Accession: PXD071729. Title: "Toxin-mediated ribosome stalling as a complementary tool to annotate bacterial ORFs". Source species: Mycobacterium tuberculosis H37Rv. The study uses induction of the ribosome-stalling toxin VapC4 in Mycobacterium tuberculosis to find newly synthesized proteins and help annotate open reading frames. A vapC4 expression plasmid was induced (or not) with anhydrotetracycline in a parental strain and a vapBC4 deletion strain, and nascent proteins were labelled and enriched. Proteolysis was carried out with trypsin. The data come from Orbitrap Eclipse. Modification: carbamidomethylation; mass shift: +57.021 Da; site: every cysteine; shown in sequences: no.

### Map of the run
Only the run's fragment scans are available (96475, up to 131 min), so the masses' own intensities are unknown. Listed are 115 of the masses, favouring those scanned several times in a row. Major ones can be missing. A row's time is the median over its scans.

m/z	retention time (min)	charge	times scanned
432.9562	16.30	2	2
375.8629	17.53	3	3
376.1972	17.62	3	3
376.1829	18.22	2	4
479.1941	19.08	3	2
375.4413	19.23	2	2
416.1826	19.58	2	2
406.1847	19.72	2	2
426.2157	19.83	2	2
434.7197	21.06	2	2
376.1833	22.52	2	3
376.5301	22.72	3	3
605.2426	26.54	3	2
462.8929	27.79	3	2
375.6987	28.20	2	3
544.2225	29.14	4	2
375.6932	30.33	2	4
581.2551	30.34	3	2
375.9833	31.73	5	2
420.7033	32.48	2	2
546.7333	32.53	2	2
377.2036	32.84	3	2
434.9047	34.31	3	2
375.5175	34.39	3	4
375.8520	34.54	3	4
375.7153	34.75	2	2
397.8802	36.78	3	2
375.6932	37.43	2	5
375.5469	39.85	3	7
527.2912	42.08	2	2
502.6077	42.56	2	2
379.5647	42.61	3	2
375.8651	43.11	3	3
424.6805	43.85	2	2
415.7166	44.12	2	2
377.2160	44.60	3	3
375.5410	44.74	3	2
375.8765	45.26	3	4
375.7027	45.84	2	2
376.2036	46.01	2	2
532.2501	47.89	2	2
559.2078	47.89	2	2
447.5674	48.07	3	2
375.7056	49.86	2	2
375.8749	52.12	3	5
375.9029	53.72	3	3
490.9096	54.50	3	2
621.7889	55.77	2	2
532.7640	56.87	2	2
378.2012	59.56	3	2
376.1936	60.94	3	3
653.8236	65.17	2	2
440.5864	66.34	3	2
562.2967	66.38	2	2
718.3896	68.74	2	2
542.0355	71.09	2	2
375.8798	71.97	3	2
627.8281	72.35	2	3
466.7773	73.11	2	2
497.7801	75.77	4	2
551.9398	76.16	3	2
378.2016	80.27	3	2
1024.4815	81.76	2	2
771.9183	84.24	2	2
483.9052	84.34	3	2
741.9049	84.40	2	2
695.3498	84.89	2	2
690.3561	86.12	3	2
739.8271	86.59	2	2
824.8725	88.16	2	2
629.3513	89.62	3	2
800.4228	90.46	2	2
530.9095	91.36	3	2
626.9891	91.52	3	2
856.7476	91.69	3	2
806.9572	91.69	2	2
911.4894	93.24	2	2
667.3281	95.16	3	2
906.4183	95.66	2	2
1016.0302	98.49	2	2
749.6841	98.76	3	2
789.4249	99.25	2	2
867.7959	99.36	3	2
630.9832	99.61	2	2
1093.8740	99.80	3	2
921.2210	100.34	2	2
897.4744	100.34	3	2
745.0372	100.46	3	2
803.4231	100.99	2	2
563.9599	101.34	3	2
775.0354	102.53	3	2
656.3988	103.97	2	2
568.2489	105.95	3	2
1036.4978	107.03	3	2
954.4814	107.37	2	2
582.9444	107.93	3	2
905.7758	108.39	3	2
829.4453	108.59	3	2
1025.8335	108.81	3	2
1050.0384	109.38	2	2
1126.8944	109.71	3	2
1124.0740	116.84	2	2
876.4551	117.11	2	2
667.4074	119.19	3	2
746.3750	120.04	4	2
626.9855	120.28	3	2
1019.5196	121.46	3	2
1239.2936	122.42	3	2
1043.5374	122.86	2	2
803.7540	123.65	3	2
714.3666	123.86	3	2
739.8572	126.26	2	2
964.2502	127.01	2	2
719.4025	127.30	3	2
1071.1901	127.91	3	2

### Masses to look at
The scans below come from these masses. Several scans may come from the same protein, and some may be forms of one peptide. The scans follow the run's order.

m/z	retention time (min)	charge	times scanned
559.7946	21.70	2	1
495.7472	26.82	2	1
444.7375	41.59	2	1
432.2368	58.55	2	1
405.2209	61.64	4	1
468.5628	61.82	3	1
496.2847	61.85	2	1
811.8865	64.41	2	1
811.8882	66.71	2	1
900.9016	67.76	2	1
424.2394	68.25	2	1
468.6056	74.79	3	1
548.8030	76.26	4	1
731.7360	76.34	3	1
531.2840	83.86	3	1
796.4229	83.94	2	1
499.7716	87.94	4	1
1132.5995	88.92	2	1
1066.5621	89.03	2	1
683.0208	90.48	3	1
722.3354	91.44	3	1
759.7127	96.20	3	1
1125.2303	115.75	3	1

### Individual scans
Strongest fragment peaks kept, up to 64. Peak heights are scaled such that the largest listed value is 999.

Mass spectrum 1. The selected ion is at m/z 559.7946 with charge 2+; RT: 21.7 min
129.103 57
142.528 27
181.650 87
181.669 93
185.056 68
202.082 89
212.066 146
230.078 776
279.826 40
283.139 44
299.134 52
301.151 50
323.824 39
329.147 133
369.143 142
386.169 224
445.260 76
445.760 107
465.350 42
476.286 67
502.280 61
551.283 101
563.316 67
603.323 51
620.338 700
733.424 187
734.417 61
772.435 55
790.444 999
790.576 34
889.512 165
Peaks accounted for: 129.103 y1-18, 202.082 a2, 212.066 b2-18, 230.078 b2, 301.151 a3, 329.147 b3, 369.143 b4-17, 386.169 b4, 445.260 y9^2, 476.286 y4, 502.280 y10^2, 551.283 parent-17^2, 563.316 y5, 620.338 y6, 733.424 y7, 772.435 y8-18, 790.444 y8, 889.512 y9
Match: DNVGIGSSNKK
Assignment confidence: 99%

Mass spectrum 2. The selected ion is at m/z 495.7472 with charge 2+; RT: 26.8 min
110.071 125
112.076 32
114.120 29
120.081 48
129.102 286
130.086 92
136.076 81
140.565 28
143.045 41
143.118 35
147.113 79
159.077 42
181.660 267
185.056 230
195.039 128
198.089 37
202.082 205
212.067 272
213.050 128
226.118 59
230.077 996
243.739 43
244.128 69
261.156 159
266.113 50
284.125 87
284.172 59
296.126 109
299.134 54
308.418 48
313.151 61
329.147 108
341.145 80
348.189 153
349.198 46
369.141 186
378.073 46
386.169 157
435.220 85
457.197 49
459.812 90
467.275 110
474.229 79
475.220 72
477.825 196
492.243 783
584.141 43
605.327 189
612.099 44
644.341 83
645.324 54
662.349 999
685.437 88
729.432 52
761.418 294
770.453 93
Against scan 1, the neutral mass is about 128.09 Da lighter. Recurring here: scan 1's b2, b3 and b4. Moved by the same mass: scan 1's y4 to 348.189 (y3 here), y5 to 435.220 (y4 here), y6 to 492.243 (y5 here), y7 to 605.327 (y6 here), y8 to 662.349 (y7 here).
Peaks accounted for: 129.102 y1-18, 130.086 y1-17, 147.113 y1, 202.082 a2, 212.067 b2-18, 213.050 b2-17, 230.077 b2, 244.128 y2-17, 261.156 y2, 329.147 b3, 348.189 y3, 369.141 b4-17, 386.169 b4, 435.220 y4, 474.229 y5-18, 475.220 y5-17, 492.243 y5, 605.327 y6, 644.341 y7-18, 645.324 y7-17, 662.349 y7, 761.418 y8
Match: DNVGIGSSNK
Assignment confidence: 99%

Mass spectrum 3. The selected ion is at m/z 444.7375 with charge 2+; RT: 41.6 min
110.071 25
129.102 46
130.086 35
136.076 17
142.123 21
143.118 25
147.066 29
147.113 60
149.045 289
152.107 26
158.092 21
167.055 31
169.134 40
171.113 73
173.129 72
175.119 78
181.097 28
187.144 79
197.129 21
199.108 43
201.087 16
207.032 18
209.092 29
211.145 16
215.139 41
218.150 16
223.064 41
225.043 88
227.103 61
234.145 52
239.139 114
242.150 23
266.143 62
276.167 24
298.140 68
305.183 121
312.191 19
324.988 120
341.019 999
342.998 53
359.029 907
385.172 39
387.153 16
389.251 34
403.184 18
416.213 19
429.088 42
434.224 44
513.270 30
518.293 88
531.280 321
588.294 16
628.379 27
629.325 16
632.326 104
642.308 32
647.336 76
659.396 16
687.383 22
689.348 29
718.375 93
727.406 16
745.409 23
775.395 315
Peaks accounted for: 129.102 y1-18, 130.086 y1-17, 147.113 y1, 234.145 y2, 239.139 b2-18, 266.143 y5^2, 305.183 y3, 416.213 y4-18, 434.224 y4, 513.270 y5-18, 531.280 y5, 632.326 y6, 727.406 y7-18, 745.409 y7
Match: [Acetyl]-TLTPEASK
Assignment confidence: 99%
Further peaks fit a co-eluting peptide: LGAEEITR (2+, m/z 444.74): 171.113 b2, 175.119 y1, 242.150 b3, 276.167 y2, 389.251 y3, 518.293 y4, 647.336 y5, 718.375 y6, 775.395 y7

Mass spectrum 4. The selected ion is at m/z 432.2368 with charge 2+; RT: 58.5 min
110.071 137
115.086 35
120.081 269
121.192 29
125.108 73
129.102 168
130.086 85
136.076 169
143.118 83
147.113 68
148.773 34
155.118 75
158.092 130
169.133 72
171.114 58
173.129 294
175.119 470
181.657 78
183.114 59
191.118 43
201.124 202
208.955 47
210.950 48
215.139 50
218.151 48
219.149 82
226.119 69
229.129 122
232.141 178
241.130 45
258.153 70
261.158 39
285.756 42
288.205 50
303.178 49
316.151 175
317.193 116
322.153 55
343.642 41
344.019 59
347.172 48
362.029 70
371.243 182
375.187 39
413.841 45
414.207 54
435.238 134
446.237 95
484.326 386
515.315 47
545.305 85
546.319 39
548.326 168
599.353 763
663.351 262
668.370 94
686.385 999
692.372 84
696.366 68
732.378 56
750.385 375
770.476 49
Peaks accounted for: 158.092 y1-17, 173.129 a2, 175.119 y1, 183.114 b2-18, 201.124 b2, 316.151 b3, 322.153 y2, 371.243 y3-64, 435.238 y3, 484.326 y4-64, 548.326 y4, 599.353 y5-64, 663.351 y5, 686.385 y6-64, 732.378 y6-18, 750.385 y6
Match: LSDLLM[Oxidation]R
Assignment confidence: 99%

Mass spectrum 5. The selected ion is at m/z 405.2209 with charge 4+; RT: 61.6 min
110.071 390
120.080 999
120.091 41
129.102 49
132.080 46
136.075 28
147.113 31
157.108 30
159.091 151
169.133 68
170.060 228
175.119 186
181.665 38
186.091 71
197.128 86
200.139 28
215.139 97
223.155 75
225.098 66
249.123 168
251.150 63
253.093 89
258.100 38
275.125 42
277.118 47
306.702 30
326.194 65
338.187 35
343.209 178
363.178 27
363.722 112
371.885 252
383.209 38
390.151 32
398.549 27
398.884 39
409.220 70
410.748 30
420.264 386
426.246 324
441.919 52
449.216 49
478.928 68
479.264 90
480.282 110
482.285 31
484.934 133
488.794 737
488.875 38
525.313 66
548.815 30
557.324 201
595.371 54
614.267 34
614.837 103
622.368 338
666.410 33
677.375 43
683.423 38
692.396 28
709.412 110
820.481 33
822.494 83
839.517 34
Peaks accounted for: 110.071 immonium H, 120.080 immonium F, 157.108 y1-18, 175.119 y1, 223.155 internal HI-28, 225.098 internal DH-28, 249.123 a2, 251.150 internal HI, 253.093 internal DH, 275.125 internal HH, 277.118 b2, 306.702 y5^2, 343.209 y3, 363.722 y6^2, 371.885 y9^3, 390.151 internal DHH, 420.264 y7^2, 480.282 y8-17^2, 482.285 y4-17, 488.794 y8^2, 548.815 y9-17^2, 557.324 y9^2, 595.371 y5-17, 614.837 y10^2, 709.412 y6-17, 822.494 y7-17, 839.517 y7
Match: FELDHHINLRPAR
Assignment confidence: 99%

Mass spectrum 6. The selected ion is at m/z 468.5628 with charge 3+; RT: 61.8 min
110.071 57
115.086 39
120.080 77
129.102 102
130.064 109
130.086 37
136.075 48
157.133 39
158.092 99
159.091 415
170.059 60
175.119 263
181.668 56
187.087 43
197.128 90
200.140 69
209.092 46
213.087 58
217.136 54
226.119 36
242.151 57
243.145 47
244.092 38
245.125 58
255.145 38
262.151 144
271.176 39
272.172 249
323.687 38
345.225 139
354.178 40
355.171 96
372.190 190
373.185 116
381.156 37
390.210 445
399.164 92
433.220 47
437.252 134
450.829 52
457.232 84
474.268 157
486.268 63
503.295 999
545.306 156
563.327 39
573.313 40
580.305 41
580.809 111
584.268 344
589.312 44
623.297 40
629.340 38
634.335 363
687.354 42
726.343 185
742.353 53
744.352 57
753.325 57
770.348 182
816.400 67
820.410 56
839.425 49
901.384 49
Peaks accounted for: 158.092 y1-17, 159.091 immonium W, 175.119 y1, 213.087 internal PD, 226.119 b2-17, 242.151 internal LQ, 243.145 b2, 244.092 internal NE, 245.125 y2-17, 262.151 y2, 354.178 b3-18, 372.190 b3, 373.185 y3-17, 390.210 y3, 399.164 internal PDW, 486.268 y4-17, 503.295 y4, 584.268 b5, 634.335 y5, 742.353 a6, 753.325 b6-17, 770.348 b6, 820.410 y6, 901.384 b7
Match: KNEPDWMLQSR
Assignment confidence: 99%

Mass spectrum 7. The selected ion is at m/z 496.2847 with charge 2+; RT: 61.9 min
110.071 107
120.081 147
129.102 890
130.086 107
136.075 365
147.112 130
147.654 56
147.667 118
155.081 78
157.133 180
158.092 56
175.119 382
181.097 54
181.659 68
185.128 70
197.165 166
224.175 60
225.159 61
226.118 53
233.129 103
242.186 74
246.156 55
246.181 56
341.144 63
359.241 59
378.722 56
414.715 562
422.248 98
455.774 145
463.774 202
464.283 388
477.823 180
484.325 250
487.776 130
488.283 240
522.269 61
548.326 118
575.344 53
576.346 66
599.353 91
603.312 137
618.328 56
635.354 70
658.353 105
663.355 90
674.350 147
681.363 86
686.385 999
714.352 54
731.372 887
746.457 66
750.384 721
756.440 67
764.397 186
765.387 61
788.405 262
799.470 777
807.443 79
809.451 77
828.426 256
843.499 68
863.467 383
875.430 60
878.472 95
Relative to scan 4, the neutral mass is about 128.10 Da heavier. Recurring here: that scan's y1, y4, y5 and y6.
Peaks accounted for: 158.092 y1-17, 175.119 y1, 224.175 b2-18, 225.159 b2-17, 242.186 b2, 464.283 parent-64^2, 484.325 y4-64, 487.776 parent-17^2, 548.326 y4, 599.353 y5-64, 663.355 y5, 686.385 y6-64, 750.384 y6, 799.470 y7-64, 863.467 y7
Match: KLSDLLM[Oxidation]R
Assignment confidence: 99%

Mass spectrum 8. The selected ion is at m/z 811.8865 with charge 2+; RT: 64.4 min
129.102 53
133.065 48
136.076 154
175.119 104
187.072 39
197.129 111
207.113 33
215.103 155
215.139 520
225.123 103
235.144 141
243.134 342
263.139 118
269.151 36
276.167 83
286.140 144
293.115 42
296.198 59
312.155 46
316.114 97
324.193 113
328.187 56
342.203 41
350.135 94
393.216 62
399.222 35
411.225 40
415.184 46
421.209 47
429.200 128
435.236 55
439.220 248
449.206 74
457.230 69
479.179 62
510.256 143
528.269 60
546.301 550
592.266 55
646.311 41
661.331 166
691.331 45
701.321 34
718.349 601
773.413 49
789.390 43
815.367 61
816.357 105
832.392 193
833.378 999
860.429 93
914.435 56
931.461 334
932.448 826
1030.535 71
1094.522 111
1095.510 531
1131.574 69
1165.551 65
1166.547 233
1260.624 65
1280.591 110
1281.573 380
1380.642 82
Peaks accounted for: 136.076 immonium Y, 175.119 y1, 187.072 internal DA, 215.103 internal VD, 215.139 a2, 225.123 b2-18, 235.144 internal YV-28, 243.134 b2, 263.139 internal YV, 276.167 y2, 286.140 internal VDA, 324.193 b3-18, 328.187 internal LVD, 342.203 b3, 350.135 internal DAY, 399.222 internal LVDA, 439.220 b4-18, 449.206 internal VDAY, 457.230 b4, 510.256 b5-18, 528.269 b5, 546.301 y5, 661.331 y6, 691.331 b6, 701.321 y7-17, 718.349 y7, 815.367 y8-18, 816.357 y8-17, 833.378 y8, 914.435 y9-18, 932.448 y9, 1095.510 y10, 1166.547 y11, 1281.573 y12, 1380.642 y13
Match: ELVDAYVN[Deamidated]GDGNVTR
Assignment confidence: 99%

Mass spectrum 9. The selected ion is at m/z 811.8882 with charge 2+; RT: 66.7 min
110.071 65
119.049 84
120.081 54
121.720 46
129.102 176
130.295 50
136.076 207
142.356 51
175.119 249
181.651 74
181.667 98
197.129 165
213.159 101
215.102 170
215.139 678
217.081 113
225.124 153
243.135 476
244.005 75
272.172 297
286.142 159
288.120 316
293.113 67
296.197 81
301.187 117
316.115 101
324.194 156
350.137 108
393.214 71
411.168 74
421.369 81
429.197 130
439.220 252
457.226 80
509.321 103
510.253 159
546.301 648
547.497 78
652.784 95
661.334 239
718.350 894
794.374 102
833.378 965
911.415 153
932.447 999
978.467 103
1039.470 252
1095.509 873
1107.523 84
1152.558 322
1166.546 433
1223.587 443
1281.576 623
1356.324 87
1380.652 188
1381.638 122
Same precursor as scan 8, but 2 min later. Shared peaks include scan 8's y6, y7, y8, y9, y10, y11, y12 and y13.
Peaks accounted for: 136.076 immonium Y, 175.119 y1, 213.159 internal LV, 215.102 internal VD, 215.139 a2, 225.124 b2-18, 243.135 b2, 286.142 internal VDA, 324.194 b3-18, 350.137 internal DAY, 439.220 b4-18, 457.226 b4, 510.253 b5-18, 546.301 y5, 661.334 y6, 718.350 y7, 833.378 y8, 932.447 y9, 1095.509 y10, 1166.546 y11, 1281.576 y12, 1380.652 y13
Match: ELVDAYVN[Deamidated]GDGNVTR
Assignment confidence: 99%

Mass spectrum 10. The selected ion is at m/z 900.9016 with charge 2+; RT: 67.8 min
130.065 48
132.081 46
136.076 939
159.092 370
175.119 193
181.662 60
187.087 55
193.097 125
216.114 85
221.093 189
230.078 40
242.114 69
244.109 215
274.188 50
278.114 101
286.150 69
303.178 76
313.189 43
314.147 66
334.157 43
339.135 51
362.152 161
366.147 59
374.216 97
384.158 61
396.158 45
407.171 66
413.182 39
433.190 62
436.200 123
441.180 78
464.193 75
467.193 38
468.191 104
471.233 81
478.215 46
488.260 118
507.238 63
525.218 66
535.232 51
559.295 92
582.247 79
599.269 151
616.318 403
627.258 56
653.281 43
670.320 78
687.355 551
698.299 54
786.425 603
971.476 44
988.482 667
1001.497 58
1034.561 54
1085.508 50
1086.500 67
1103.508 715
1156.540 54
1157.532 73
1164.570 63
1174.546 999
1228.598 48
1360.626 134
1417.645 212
Peaks accounted for: 136.076 immonium Y, 159.092 immonium W, 175.119 y1, 193.097 a2, 216.114 internal GW-28, 221.093 b2, 244.109 internal GW, 278.114 internal GYG, 286.150 y2-17, 303.178 y2, 314.147 internal NAQ, 366.147 b3-18, 374.216 y3, 384.158 b3, 407.171 internal YGW, 413.182 a4, 441.180 b4, 464.193 internal GYGW, 471.233 y4-17, 488.260 y4, 559.295 y5, 616.318 y6, 627.258 b5, 687.355 y7, 698.299 b6, 786.425 y8, 988.482 y10, 1085.508 y11-18, 1103.508 y11, 1156.540 y12-18, 1174.546 y12, 1360.626 y13, 1417.645 y14
Match: YGYGWADSDVAGANAQR
Assignment confidence: 99%

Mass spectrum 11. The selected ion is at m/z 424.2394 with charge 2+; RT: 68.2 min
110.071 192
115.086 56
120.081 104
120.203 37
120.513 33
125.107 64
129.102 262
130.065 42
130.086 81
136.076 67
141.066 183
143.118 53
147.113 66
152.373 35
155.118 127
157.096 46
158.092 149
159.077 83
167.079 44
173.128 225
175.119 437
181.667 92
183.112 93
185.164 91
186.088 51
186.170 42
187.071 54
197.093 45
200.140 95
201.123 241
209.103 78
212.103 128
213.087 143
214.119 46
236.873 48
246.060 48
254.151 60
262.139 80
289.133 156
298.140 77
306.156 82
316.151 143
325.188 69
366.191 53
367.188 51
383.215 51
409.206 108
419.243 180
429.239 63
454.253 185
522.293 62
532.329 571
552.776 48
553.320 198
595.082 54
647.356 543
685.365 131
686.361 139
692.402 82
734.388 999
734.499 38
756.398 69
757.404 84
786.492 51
Relative to scan 4, this peptide measures about 15.99 Da lighter. Recurring here: that scan's b2, b3 and y1. Shifted by that mass: scan 4's y2 to 306.156, y3 to 419.243, y4 to 532.329, y5 to 647.356, y6 to 734.388.
Peaks accounted for: 158.092 y1-17, 173.128 a2, 175.119 y1, 183.112 b2-18, 201.123 b2, 289.133 y2-17, 298.140 b3-18, 306.156 y2, 316.151 b3, 419.243 y3, 429.239 b4, 532.329 y4, 647.356 y5, 734.388 y6
Match: LSDLLMR
Assignment confidence: 99%

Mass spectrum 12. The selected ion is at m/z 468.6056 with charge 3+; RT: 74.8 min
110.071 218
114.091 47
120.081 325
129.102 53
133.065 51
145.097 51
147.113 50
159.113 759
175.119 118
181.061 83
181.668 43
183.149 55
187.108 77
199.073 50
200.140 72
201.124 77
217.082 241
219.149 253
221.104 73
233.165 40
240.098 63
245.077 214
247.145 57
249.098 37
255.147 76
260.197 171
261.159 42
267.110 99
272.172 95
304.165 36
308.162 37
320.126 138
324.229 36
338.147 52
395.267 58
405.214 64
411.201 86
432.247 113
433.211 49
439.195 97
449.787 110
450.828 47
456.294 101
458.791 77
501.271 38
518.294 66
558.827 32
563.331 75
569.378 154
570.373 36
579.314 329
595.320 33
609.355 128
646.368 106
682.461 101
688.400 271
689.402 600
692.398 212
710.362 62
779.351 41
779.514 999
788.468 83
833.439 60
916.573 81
Peaks accounted for: 110.071 immonium H, 159.113 a2, 175.119 y1, 187.108 b2, 255.147 y2-17, 272.172 y2, 324.229 internal PLL, 338.147 internal AEH, 395.267 internal PLLA, 439.195 internal TAEH, 456.294 y4, 458.791 y8^2, 501.271 b10-18^2, 558.827 y10^2, 569.378 y5, 609.355 y11^2, 682.461 y6, 779.514 y7, 916.573 y8
Match: SVTAEHPLLAIPR
Assignment confidence: 99%

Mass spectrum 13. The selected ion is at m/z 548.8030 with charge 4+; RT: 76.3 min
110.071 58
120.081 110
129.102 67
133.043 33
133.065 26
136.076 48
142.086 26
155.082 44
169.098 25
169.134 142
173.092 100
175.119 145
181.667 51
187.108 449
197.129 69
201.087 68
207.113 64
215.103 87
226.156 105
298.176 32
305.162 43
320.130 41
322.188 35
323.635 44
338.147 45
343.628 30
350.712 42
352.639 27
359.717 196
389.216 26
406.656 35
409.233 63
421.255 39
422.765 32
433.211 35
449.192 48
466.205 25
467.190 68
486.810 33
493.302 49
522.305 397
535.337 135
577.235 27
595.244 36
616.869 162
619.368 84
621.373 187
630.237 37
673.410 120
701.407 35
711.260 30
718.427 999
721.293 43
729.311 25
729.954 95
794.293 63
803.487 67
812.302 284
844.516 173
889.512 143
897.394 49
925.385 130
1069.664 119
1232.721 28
Peaks accounted for: 110.071 immonium H, 120.081 immonium F, 136.076 immonium Y, 175.119 y1, 187.108 a2, 215.103 b2, 226.156 internal PK, 389.216 internal YPK, 409.233 y3, 422.765 y7^2, 433.211 internal GDFL, 486.810 y8^2, 535.337 y9^2, 616.869 y10^2, 619.368 y5, 673.410 y11^2, 729.954 y12^2, 803.487 y13^2, 844.516 y7, 889.512 y15^2, 1069.664 y9, 1232.721 y10
Match: DVAEGDFLIYPKPKPIPHR
Assignment confidence: 99%
Further peaks fit a co-eluting peptide: EAHEQCGLPVTVFR (3+, m/z 548.27): 201.087 b2, 322.188 y2, 338.147 b3, 421.255 y3, 467.190 b4, 522.305 y4, 595.244 b5, 621.373 y5, 718.427 y6, 812.302 b7, 925.385 b8

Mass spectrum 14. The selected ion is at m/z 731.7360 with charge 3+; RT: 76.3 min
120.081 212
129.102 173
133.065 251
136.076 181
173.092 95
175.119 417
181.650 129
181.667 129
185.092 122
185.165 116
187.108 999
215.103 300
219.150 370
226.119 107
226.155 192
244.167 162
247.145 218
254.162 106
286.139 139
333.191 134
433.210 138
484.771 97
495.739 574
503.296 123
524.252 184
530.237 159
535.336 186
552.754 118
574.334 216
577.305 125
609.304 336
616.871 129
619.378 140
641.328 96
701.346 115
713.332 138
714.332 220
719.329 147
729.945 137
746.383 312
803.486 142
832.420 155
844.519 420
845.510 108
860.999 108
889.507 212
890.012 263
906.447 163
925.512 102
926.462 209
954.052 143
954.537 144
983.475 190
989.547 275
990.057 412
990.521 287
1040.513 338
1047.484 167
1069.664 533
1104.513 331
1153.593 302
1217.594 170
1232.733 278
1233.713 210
Peaks accounted for: 120.081 immonium F, 136.076 immonium Y, 175.119 y1, 187.108 a2, 215.103 b2, 286.139 b3, 433.210 internal GDFL, 535.336 y9^2, 616.871 y10^2, 619.378 y5, 729.945 y12^2, 803.486 y13^2, 844.519 y7, 860.999 y14^2, 889.507 y15^2, 890.012 y15^2 iso1, 989.547 y17^2, 990.057 y17^2 iso1, 1069.664 y9, 1232.733 y10
Match: DVAEGDFLIYPKPKPIPHR via the M+1 peak
Assignment confidence: 99%

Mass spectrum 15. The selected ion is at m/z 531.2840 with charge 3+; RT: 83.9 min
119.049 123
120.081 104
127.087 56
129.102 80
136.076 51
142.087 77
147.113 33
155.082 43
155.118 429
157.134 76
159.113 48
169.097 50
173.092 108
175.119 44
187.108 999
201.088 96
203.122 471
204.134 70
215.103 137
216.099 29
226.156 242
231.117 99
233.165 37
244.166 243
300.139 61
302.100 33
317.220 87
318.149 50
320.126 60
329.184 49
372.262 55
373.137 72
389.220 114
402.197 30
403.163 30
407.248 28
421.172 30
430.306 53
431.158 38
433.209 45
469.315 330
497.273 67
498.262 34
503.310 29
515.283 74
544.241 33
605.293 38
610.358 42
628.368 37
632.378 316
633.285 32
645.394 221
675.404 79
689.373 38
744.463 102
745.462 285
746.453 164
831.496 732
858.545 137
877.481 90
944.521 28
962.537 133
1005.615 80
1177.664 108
Compared with scan 13, this peptide measures about 600.35 Da lighter. The peaks in common include scan 13's b2. Moved by the same mass, divided by the ion's charge: scan 13's y7 to 244.166 (y2 here), y9 to 469.315 (y4 here), y10 to 632.378 (y5 here), y13^2 to 503.310 (y8^2 here).
Peaks accounted for: 120.081 immonium F, 129.102 y1-18, 136.076 immonium Y, 147.113 y1, 187.108 a2, 215.103 b2, 226.156 y2-18, 244.166 y2, 302.100 internal EGD, 320.126 internal GDF, 372.262 y3, 373.137 internal AEGD, 389.220 internal YPK, 433.209 internal GDFL, 469.315 y4, 503.310 y8^2, 632.378 y5, 689.373 y12^2, 745.462 y6, 858.545 y7, 1005.615 y8, 1177.664 y10
Match: DVAEGDFLIYPKPK
Assignment confidence: 99%

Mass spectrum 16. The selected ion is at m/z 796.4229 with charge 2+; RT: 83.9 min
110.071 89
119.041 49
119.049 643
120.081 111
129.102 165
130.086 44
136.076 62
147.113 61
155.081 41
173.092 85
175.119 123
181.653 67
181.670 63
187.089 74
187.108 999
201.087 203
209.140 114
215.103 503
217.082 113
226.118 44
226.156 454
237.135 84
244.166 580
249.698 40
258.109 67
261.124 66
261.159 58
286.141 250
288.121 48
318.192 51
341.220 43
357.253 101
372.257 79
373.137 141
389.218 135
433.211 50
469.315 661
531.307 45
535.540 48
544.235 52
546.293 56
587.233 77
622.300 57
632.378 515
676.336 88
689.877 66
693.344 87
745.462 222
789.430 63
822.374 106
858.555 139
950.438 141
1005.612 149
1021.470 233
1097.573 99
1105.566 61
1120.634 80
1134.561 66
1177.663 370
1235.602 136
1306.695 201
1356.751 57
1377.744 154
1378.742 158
Same neutral mass as scan 15, in a different charge state and at about the same time. The peaks in common include scan 15's y1, y2, y4, y5, y6, y7, y8 and y10.
Peaks accounted for: 120.081 immonium F, 129.102 y1-18, 130.086 y1-17, 136.076 immonium Y, 147.113 y1, 173.092 internal AE-28, 187.108 a2, 201.087 internal AE, 215.103 b2, 226.156 y2-18, 244.166 y2, 258.109 internal AEG, 261.124 internal YP, 261.159 internal FL, 286.141 b3, 373.137 internal AEGD, 389.218 internal YPK, 433.211 internal GDFL, 469.315 y4, 587.233 b6, 632.378 y5, 745.462 y6, 858.555 y7, 1005.612 y8, 1120.634 y9, 1177.663 y10, 1306.695 y11, 1377.744 y12, 1378.742 y12 iso1
Match: DVAEGDFLIYPKPK
Assignment confidence: 99%

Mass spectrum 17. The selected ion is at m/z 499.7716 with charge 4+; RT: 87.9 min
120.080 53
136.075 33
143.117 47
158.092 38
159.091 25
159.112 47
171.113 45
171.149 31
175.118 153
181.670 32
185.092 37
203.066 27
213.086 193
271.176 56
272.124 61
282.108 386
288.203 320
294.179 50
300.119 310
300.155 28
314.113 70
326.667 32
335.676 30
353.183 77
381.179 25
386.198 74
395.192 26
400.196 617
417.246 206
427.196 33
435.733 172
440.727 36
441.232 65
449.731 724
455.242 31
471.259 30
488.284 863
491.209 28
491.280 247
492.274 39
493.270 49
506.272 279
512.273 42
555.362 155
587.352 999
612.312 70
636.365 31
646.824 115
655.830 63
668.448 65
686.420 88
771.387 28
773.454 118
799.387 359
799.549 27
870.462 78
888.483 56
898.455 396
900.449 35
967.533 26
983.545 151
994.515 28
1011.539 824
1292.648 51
Peaks accounted for: 120.080 immonium F, 143.117 internal VA-28, 158.092 y1-17, 171.113 internal VA, 175.118 y1, 185.092 internal PD-28, 203.066 internal DS, 213.086 internal PD, 271.176 y2-17, 282.108 internal PDS-18, 288.203 y2, 294.179 y5^2, 300.119 internal PDS, 300.155 b8^3, 326.667 b6-18^2, 335.676 b6^2, 400.196 b7^2, 417.246 y3, 440.727 b8-18^2, 441.232 b3, 449.731 b8^2, 471.259 y4-17, 488.284 y4, 493.270 y9^2, 506.272 b9^2, 512.273 b4, 587.352 y5, 612.312 b11^2, 646.824 b12-18^2, 655.830 b12^2, 686.420 y6, 771.387 a7, 773.454 y7, 799.387 b7, 870.462 y8-18, 888.483 y8, 898.455 b8, 983.545 a9, 994.515 b9-17, 1011.539 b9, 1292.648 b12-18
Match: RFHATGEVLPDSVVAELR
Assignment confidence: 99%

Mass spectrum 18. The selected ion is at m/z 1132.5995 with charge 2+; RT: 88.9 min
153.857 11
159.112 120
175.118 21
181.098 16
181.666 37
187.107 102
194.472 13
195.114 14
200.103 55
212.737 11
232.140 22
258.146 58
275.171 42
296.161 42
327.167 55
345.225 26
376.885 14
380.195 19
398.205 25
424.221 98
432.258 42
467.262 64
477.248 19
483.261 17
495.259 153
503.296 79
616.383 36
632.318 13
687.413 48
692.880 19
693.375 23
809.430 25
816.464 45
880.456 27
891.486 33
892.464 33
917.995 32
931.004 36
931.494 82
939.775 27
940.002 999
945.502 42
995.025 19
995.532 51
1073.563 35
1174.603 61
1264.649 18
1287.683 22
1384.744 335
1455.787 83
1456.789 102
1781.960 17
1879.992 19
Peaks accounted for: 159.112 a2, 175.118 y1, 187.107 b2, 195.114 internal PP, 200.103 internal AQ, 232.140 y2, 258.146 b3, 296.161 internal PPT, 327.167 internal PTQ, 345.225 y3, 398.205 internal PTQA, 424.221 internal QPPT, 432.258 y4, 483.261 b5, 495.259 internal PPTQA, 503.296 y5, 616.383 y6, 687.413 y7, 692.880 y13^2, 809.430 b8, 816.464 y8, 880.456 b9, 891.486 y17^2, 931.004 y18-18^2, 931.494 y18-17^2, 940.002 y18^2, 945.502 y9, 995.025 y19-18^2, 995.532 y19-17^2, 1073.563 y10, 1174.603 y11, 1287.683 y12, 1384.744 y13, 1455.787 y14, 1456.789 y14 iso1, 1781.960 y17
Match: SVAQPPTQAPLTQEEAIASLGR
Assignment confidence: 99%

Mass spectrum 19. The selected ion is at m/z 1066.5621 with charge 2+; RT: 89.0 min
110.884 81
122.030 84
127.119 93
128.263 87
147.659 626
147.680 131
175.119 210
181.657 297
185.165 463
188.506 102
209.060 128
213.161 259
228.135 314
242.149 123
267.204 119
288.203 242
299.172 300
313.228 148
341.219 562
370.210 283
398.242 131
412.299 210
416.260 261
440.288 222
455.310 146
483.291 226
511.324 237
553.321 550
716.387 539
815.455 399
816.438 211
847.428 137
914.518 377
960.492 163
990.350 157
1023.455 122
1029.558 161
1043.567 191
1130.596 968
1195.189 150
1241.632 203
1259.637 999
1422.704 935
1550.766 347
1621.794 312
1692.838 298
Peaks accounted for: 175.119 y1, 185.165 a2, 213.161 b2, 228.135 internal VAG, 242.149 internal QI, 288.203 y2, 299.172 internal AGVA, 341.219 b4, 370.210 internal VAAQ, 416.260 y3, 440.288 b5, 511.324 b6, 553.321 y4, 716.387 y5, 815.455 y6, 914.518 y7, 960.492 y17^2, 1043.567 y8, 1130.596 y9, 1241.632 y10-18, 1259.637 y10, 1422.704 y11, 1550.766 y12, 1621.794 y13, 1692.838 y14
Match: LVAGVAAQYESEVVYHQIR
Assignment confidence: 99%

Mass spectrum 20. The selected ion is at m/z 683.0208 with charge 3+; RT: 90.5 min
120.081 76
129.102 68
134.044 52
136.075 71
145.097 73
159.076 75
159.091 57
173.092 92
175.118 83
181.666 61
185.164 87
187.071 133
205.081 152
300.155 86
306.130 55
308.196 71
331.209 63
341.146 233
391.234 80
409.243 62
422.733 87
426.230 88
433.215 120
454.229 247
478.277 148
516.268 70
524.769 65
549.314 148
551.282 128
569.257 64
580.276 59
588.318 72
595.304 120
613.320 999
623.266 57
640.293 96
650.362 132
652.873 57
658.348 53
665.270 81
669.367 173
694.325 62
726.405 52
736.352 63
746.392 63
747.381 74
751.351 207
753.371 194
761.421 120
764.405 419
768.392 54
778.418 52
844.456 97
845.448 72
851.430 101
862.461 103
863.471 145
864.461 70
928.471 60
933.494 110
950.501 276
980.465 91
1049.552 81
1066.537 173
Peaks accounted for: 120.081 immonium F, 129.102 a2, 175.118 y1, 300.155 internal EVA, 331.209 y3, 341.146 internal PNE, 478.277 y4, 549.314 y5, 580.276 b6-18, 650.362 y6, 746.392 y7-18, 747.381 y7-17, 764.405 y7, 768.392 b8, 851.430 b9-18, 863.471 y8, 950.501 y9, 980.465 b10-18
Match: VGTPNEVATEVSVNTAFGVR
Assignment confidence: 90%

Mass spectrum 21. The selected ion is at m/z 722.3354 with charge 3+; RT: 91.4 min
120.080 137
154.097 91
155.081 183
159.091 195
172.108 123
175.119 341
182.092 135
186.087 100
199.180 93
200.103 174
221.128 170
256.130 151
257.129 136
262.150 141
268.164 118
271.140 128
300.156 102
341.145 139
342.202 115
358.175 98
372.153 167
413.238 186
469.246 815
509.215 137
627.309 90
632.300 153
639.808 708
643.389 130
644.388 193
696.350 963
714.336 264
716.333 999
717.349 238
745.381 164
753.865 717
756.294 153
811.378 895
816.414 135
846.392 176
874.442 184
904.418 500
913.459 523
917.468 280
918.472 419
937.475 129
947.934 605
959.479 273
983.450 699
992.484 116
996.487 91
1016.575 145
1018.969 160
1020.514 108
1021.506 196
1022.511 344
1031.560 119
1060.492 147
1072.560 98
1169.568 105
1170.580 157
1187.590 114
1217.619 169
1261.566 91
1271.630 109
Peaks accounted for: 159.091 immonium W, 172.108 a2, 175.119 y1, 182.092 b2-18, 200.103 b2, 271.140 b3, 341.145 b4-17, 358.175 b4, 469.246 y7^2, 639.808 y10^2, 696.350 y11^2, 716.333 parent-18^3, 753.865 y12^2, 756.294 b7-18, 811.378 y13^2, 904.418 y14^2, 947.934 y15^2, 983.450 y16^2, 1018.969 y17^2
Match: QAASWDDLPEDIRNTYDR
Assignment confidence: 99%
Further peaks fit a co-eluting peptide: LLDAITALSAPDSR (2+, m/z 721.90): 262.150 y2, 342.202 b3, 413.238 b4, 632.300 y6, 745.381 y7, 917.468 y9

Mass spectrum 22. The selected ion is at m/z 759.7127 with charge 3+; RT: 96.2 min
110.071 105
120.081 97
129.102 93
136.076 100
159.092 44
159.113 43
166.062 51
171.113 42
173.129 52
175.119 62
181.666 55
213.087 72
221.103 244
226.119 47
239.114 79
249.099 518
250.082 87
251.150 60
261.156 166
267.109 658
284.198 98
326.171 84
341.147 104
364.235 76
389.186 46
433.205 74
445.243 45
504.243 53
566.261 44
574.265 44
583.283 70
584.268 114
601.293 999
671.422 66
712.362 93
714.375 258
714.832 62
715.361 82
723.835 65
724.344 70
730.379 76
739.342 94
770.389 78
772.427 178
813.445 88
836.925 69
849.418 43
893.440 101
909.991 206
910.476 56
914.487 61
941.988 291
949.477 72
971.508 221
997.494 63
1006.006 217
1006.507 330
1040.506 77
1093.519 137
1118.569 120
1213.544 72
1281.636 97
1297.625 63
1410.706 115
Peaks accounted for: 110.071 immonium H, 120.081 immonium F, 129.102 y1-18, 136.076 immonium Y, 213.087 internal PD, 226.119 internal PAG, 239.114 a2, 249.099 b2-18, 261.156 y2, 267.109 b2, 326.171 internal PDI, 341.147 internal PAGD, 433.205 y4, 504.243 y5, 574.265 b5-18, 583.283 y6-18, 584.268 y6-17, 601.293 y6, 714.375 y7, 723.835 b12-18^2, 724.344 b12-17^2, 730.379 internal PDIFKE, 739.342 b6, 813.445 y8, 849.418 b7-18, 914.487 y9, 971.508 y10, 997.494 y18-17^2, 1006.006 y18^2, 1006.507 y18^2 iso1, 1118.569 y11, 1281.636 y12, 1410.706 y13
Match: EHPDIFKEYFGTVIPAGDNK
Assignment confidence: 99%

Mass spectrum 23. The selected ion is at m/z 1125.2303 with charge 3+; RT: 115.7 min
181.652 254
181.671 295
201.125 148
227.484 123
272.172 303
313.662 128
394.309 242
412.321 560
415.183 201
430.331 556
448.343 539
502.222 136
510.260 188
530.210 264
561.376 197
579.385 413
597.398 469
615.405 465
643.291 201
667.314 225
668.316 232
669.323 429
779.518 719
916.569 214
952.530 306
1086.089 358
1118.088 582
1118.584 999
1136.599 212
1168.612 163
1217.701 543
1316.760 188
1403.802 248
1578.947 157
Compared with scan 12, this peptide measures about 1969.87 Da heavier. Shared peaks include that scan's y2, y7 and y8.
Peaks accounted for: 201.125 a2, 272.172 y2, 415.183 internal LDGE, 530.210 b5, 643.291 b6, 779.518 y7, 916.569 y8, 952.530 y18^2, 1086.089 y21-64^2, 1118.088 y21^2, 1118.584 y21^2 iso1, 1168.612 y22^2, 1217.701 y11, 1316.760 y12, 1403.802 y13
Match: DLDGELFTFTPM[Oxidation]SPANAFSVTAEHPLLAIPR
Assignment confidence: 90%

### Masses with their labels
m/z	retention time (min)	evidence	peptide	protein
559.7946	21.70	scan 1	DNVGIGSSNKK	Rv1461
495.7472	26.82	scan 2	DNVGIGSSNK	Rv1461
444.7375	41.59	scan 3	[Acetyl]-TLTPEASK	Rv1461
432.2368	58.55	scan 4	LSDLLM[Oxidation]R	Rv1461
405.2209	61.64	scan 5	FELDHHINLRPAR	leuB
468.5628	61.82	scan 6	KNEPDWMLQSR	Rv1461
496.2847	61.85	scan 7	KLSDLLM[Oxidation]R	Rv1461
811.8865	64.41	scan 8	ELVDAYVN[Deamidated]GDGNVTR	Rv1461
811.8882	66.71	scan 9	ELVDAYVN[Deamidated]GDGNVTR	Rv1461
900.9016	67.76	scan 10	YGYGWADSDVAGANAQR	Rv1461
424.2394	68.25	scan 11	LSDLLMR	Rv1461
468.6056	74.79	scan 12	SVTAEHPLLAIPR	Rv1461
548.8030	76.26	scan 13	DVAEGDFLIYPKPKPIPHR	Rv1461
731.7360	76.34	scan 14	DVAEGDFLIYPKPKPIPHR via the M+1 peak	Rv1461
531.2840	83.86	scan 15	DVAEGDFLIYPKPK	Rv1461
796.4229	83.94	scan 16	DVAEGDFLIYPKPK	Rv1461
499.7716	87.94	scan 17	RFHATGEVLPDSVVAELR	leuB
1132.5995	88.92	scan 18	SVAQPPTQAPLTQEEAIASLGR	Rv1461
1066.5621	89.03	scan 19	LVAGVAAQYESEVVYHQIR	Rv1461
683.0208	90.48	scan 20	VGTPNEVATEVSVNTAFGVR	leuB
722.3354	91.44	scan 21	QAASWDDLPEDIRNTYDR	Rv1461
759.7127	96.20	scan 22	EHPDIFKEYFGTVIPAGDNK	Rv1461
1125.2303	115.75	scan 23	DLDGELFTFTPM[Oxidation]SPANAFSVTAEHPLLAIPR	Rv1461

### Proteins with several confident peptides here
- Scans 1, 2, 3, 4, 6, 7, 8, 9, 10, 11, 12, 13, 14, 15, 16, 18, 19, 21, 22 and 23: 16 peptides of Iron-sulfur cluster assembly SufBD family protein Rv1461 (Rv1461, P9WFP7). These scans cover residues 2-48, 62-72, 109-126, 137-155, 174-193, 296-326, 360-378, 460-477 and 485-499 of its 846 residues.
- Scans 5, 17 and 20: 3 peptides of 3-isopropylmalate dehydrogenase (leuB, P9WKK9). These scans cover residues 41-58, 88-100 and 137-156 of its 336 residues.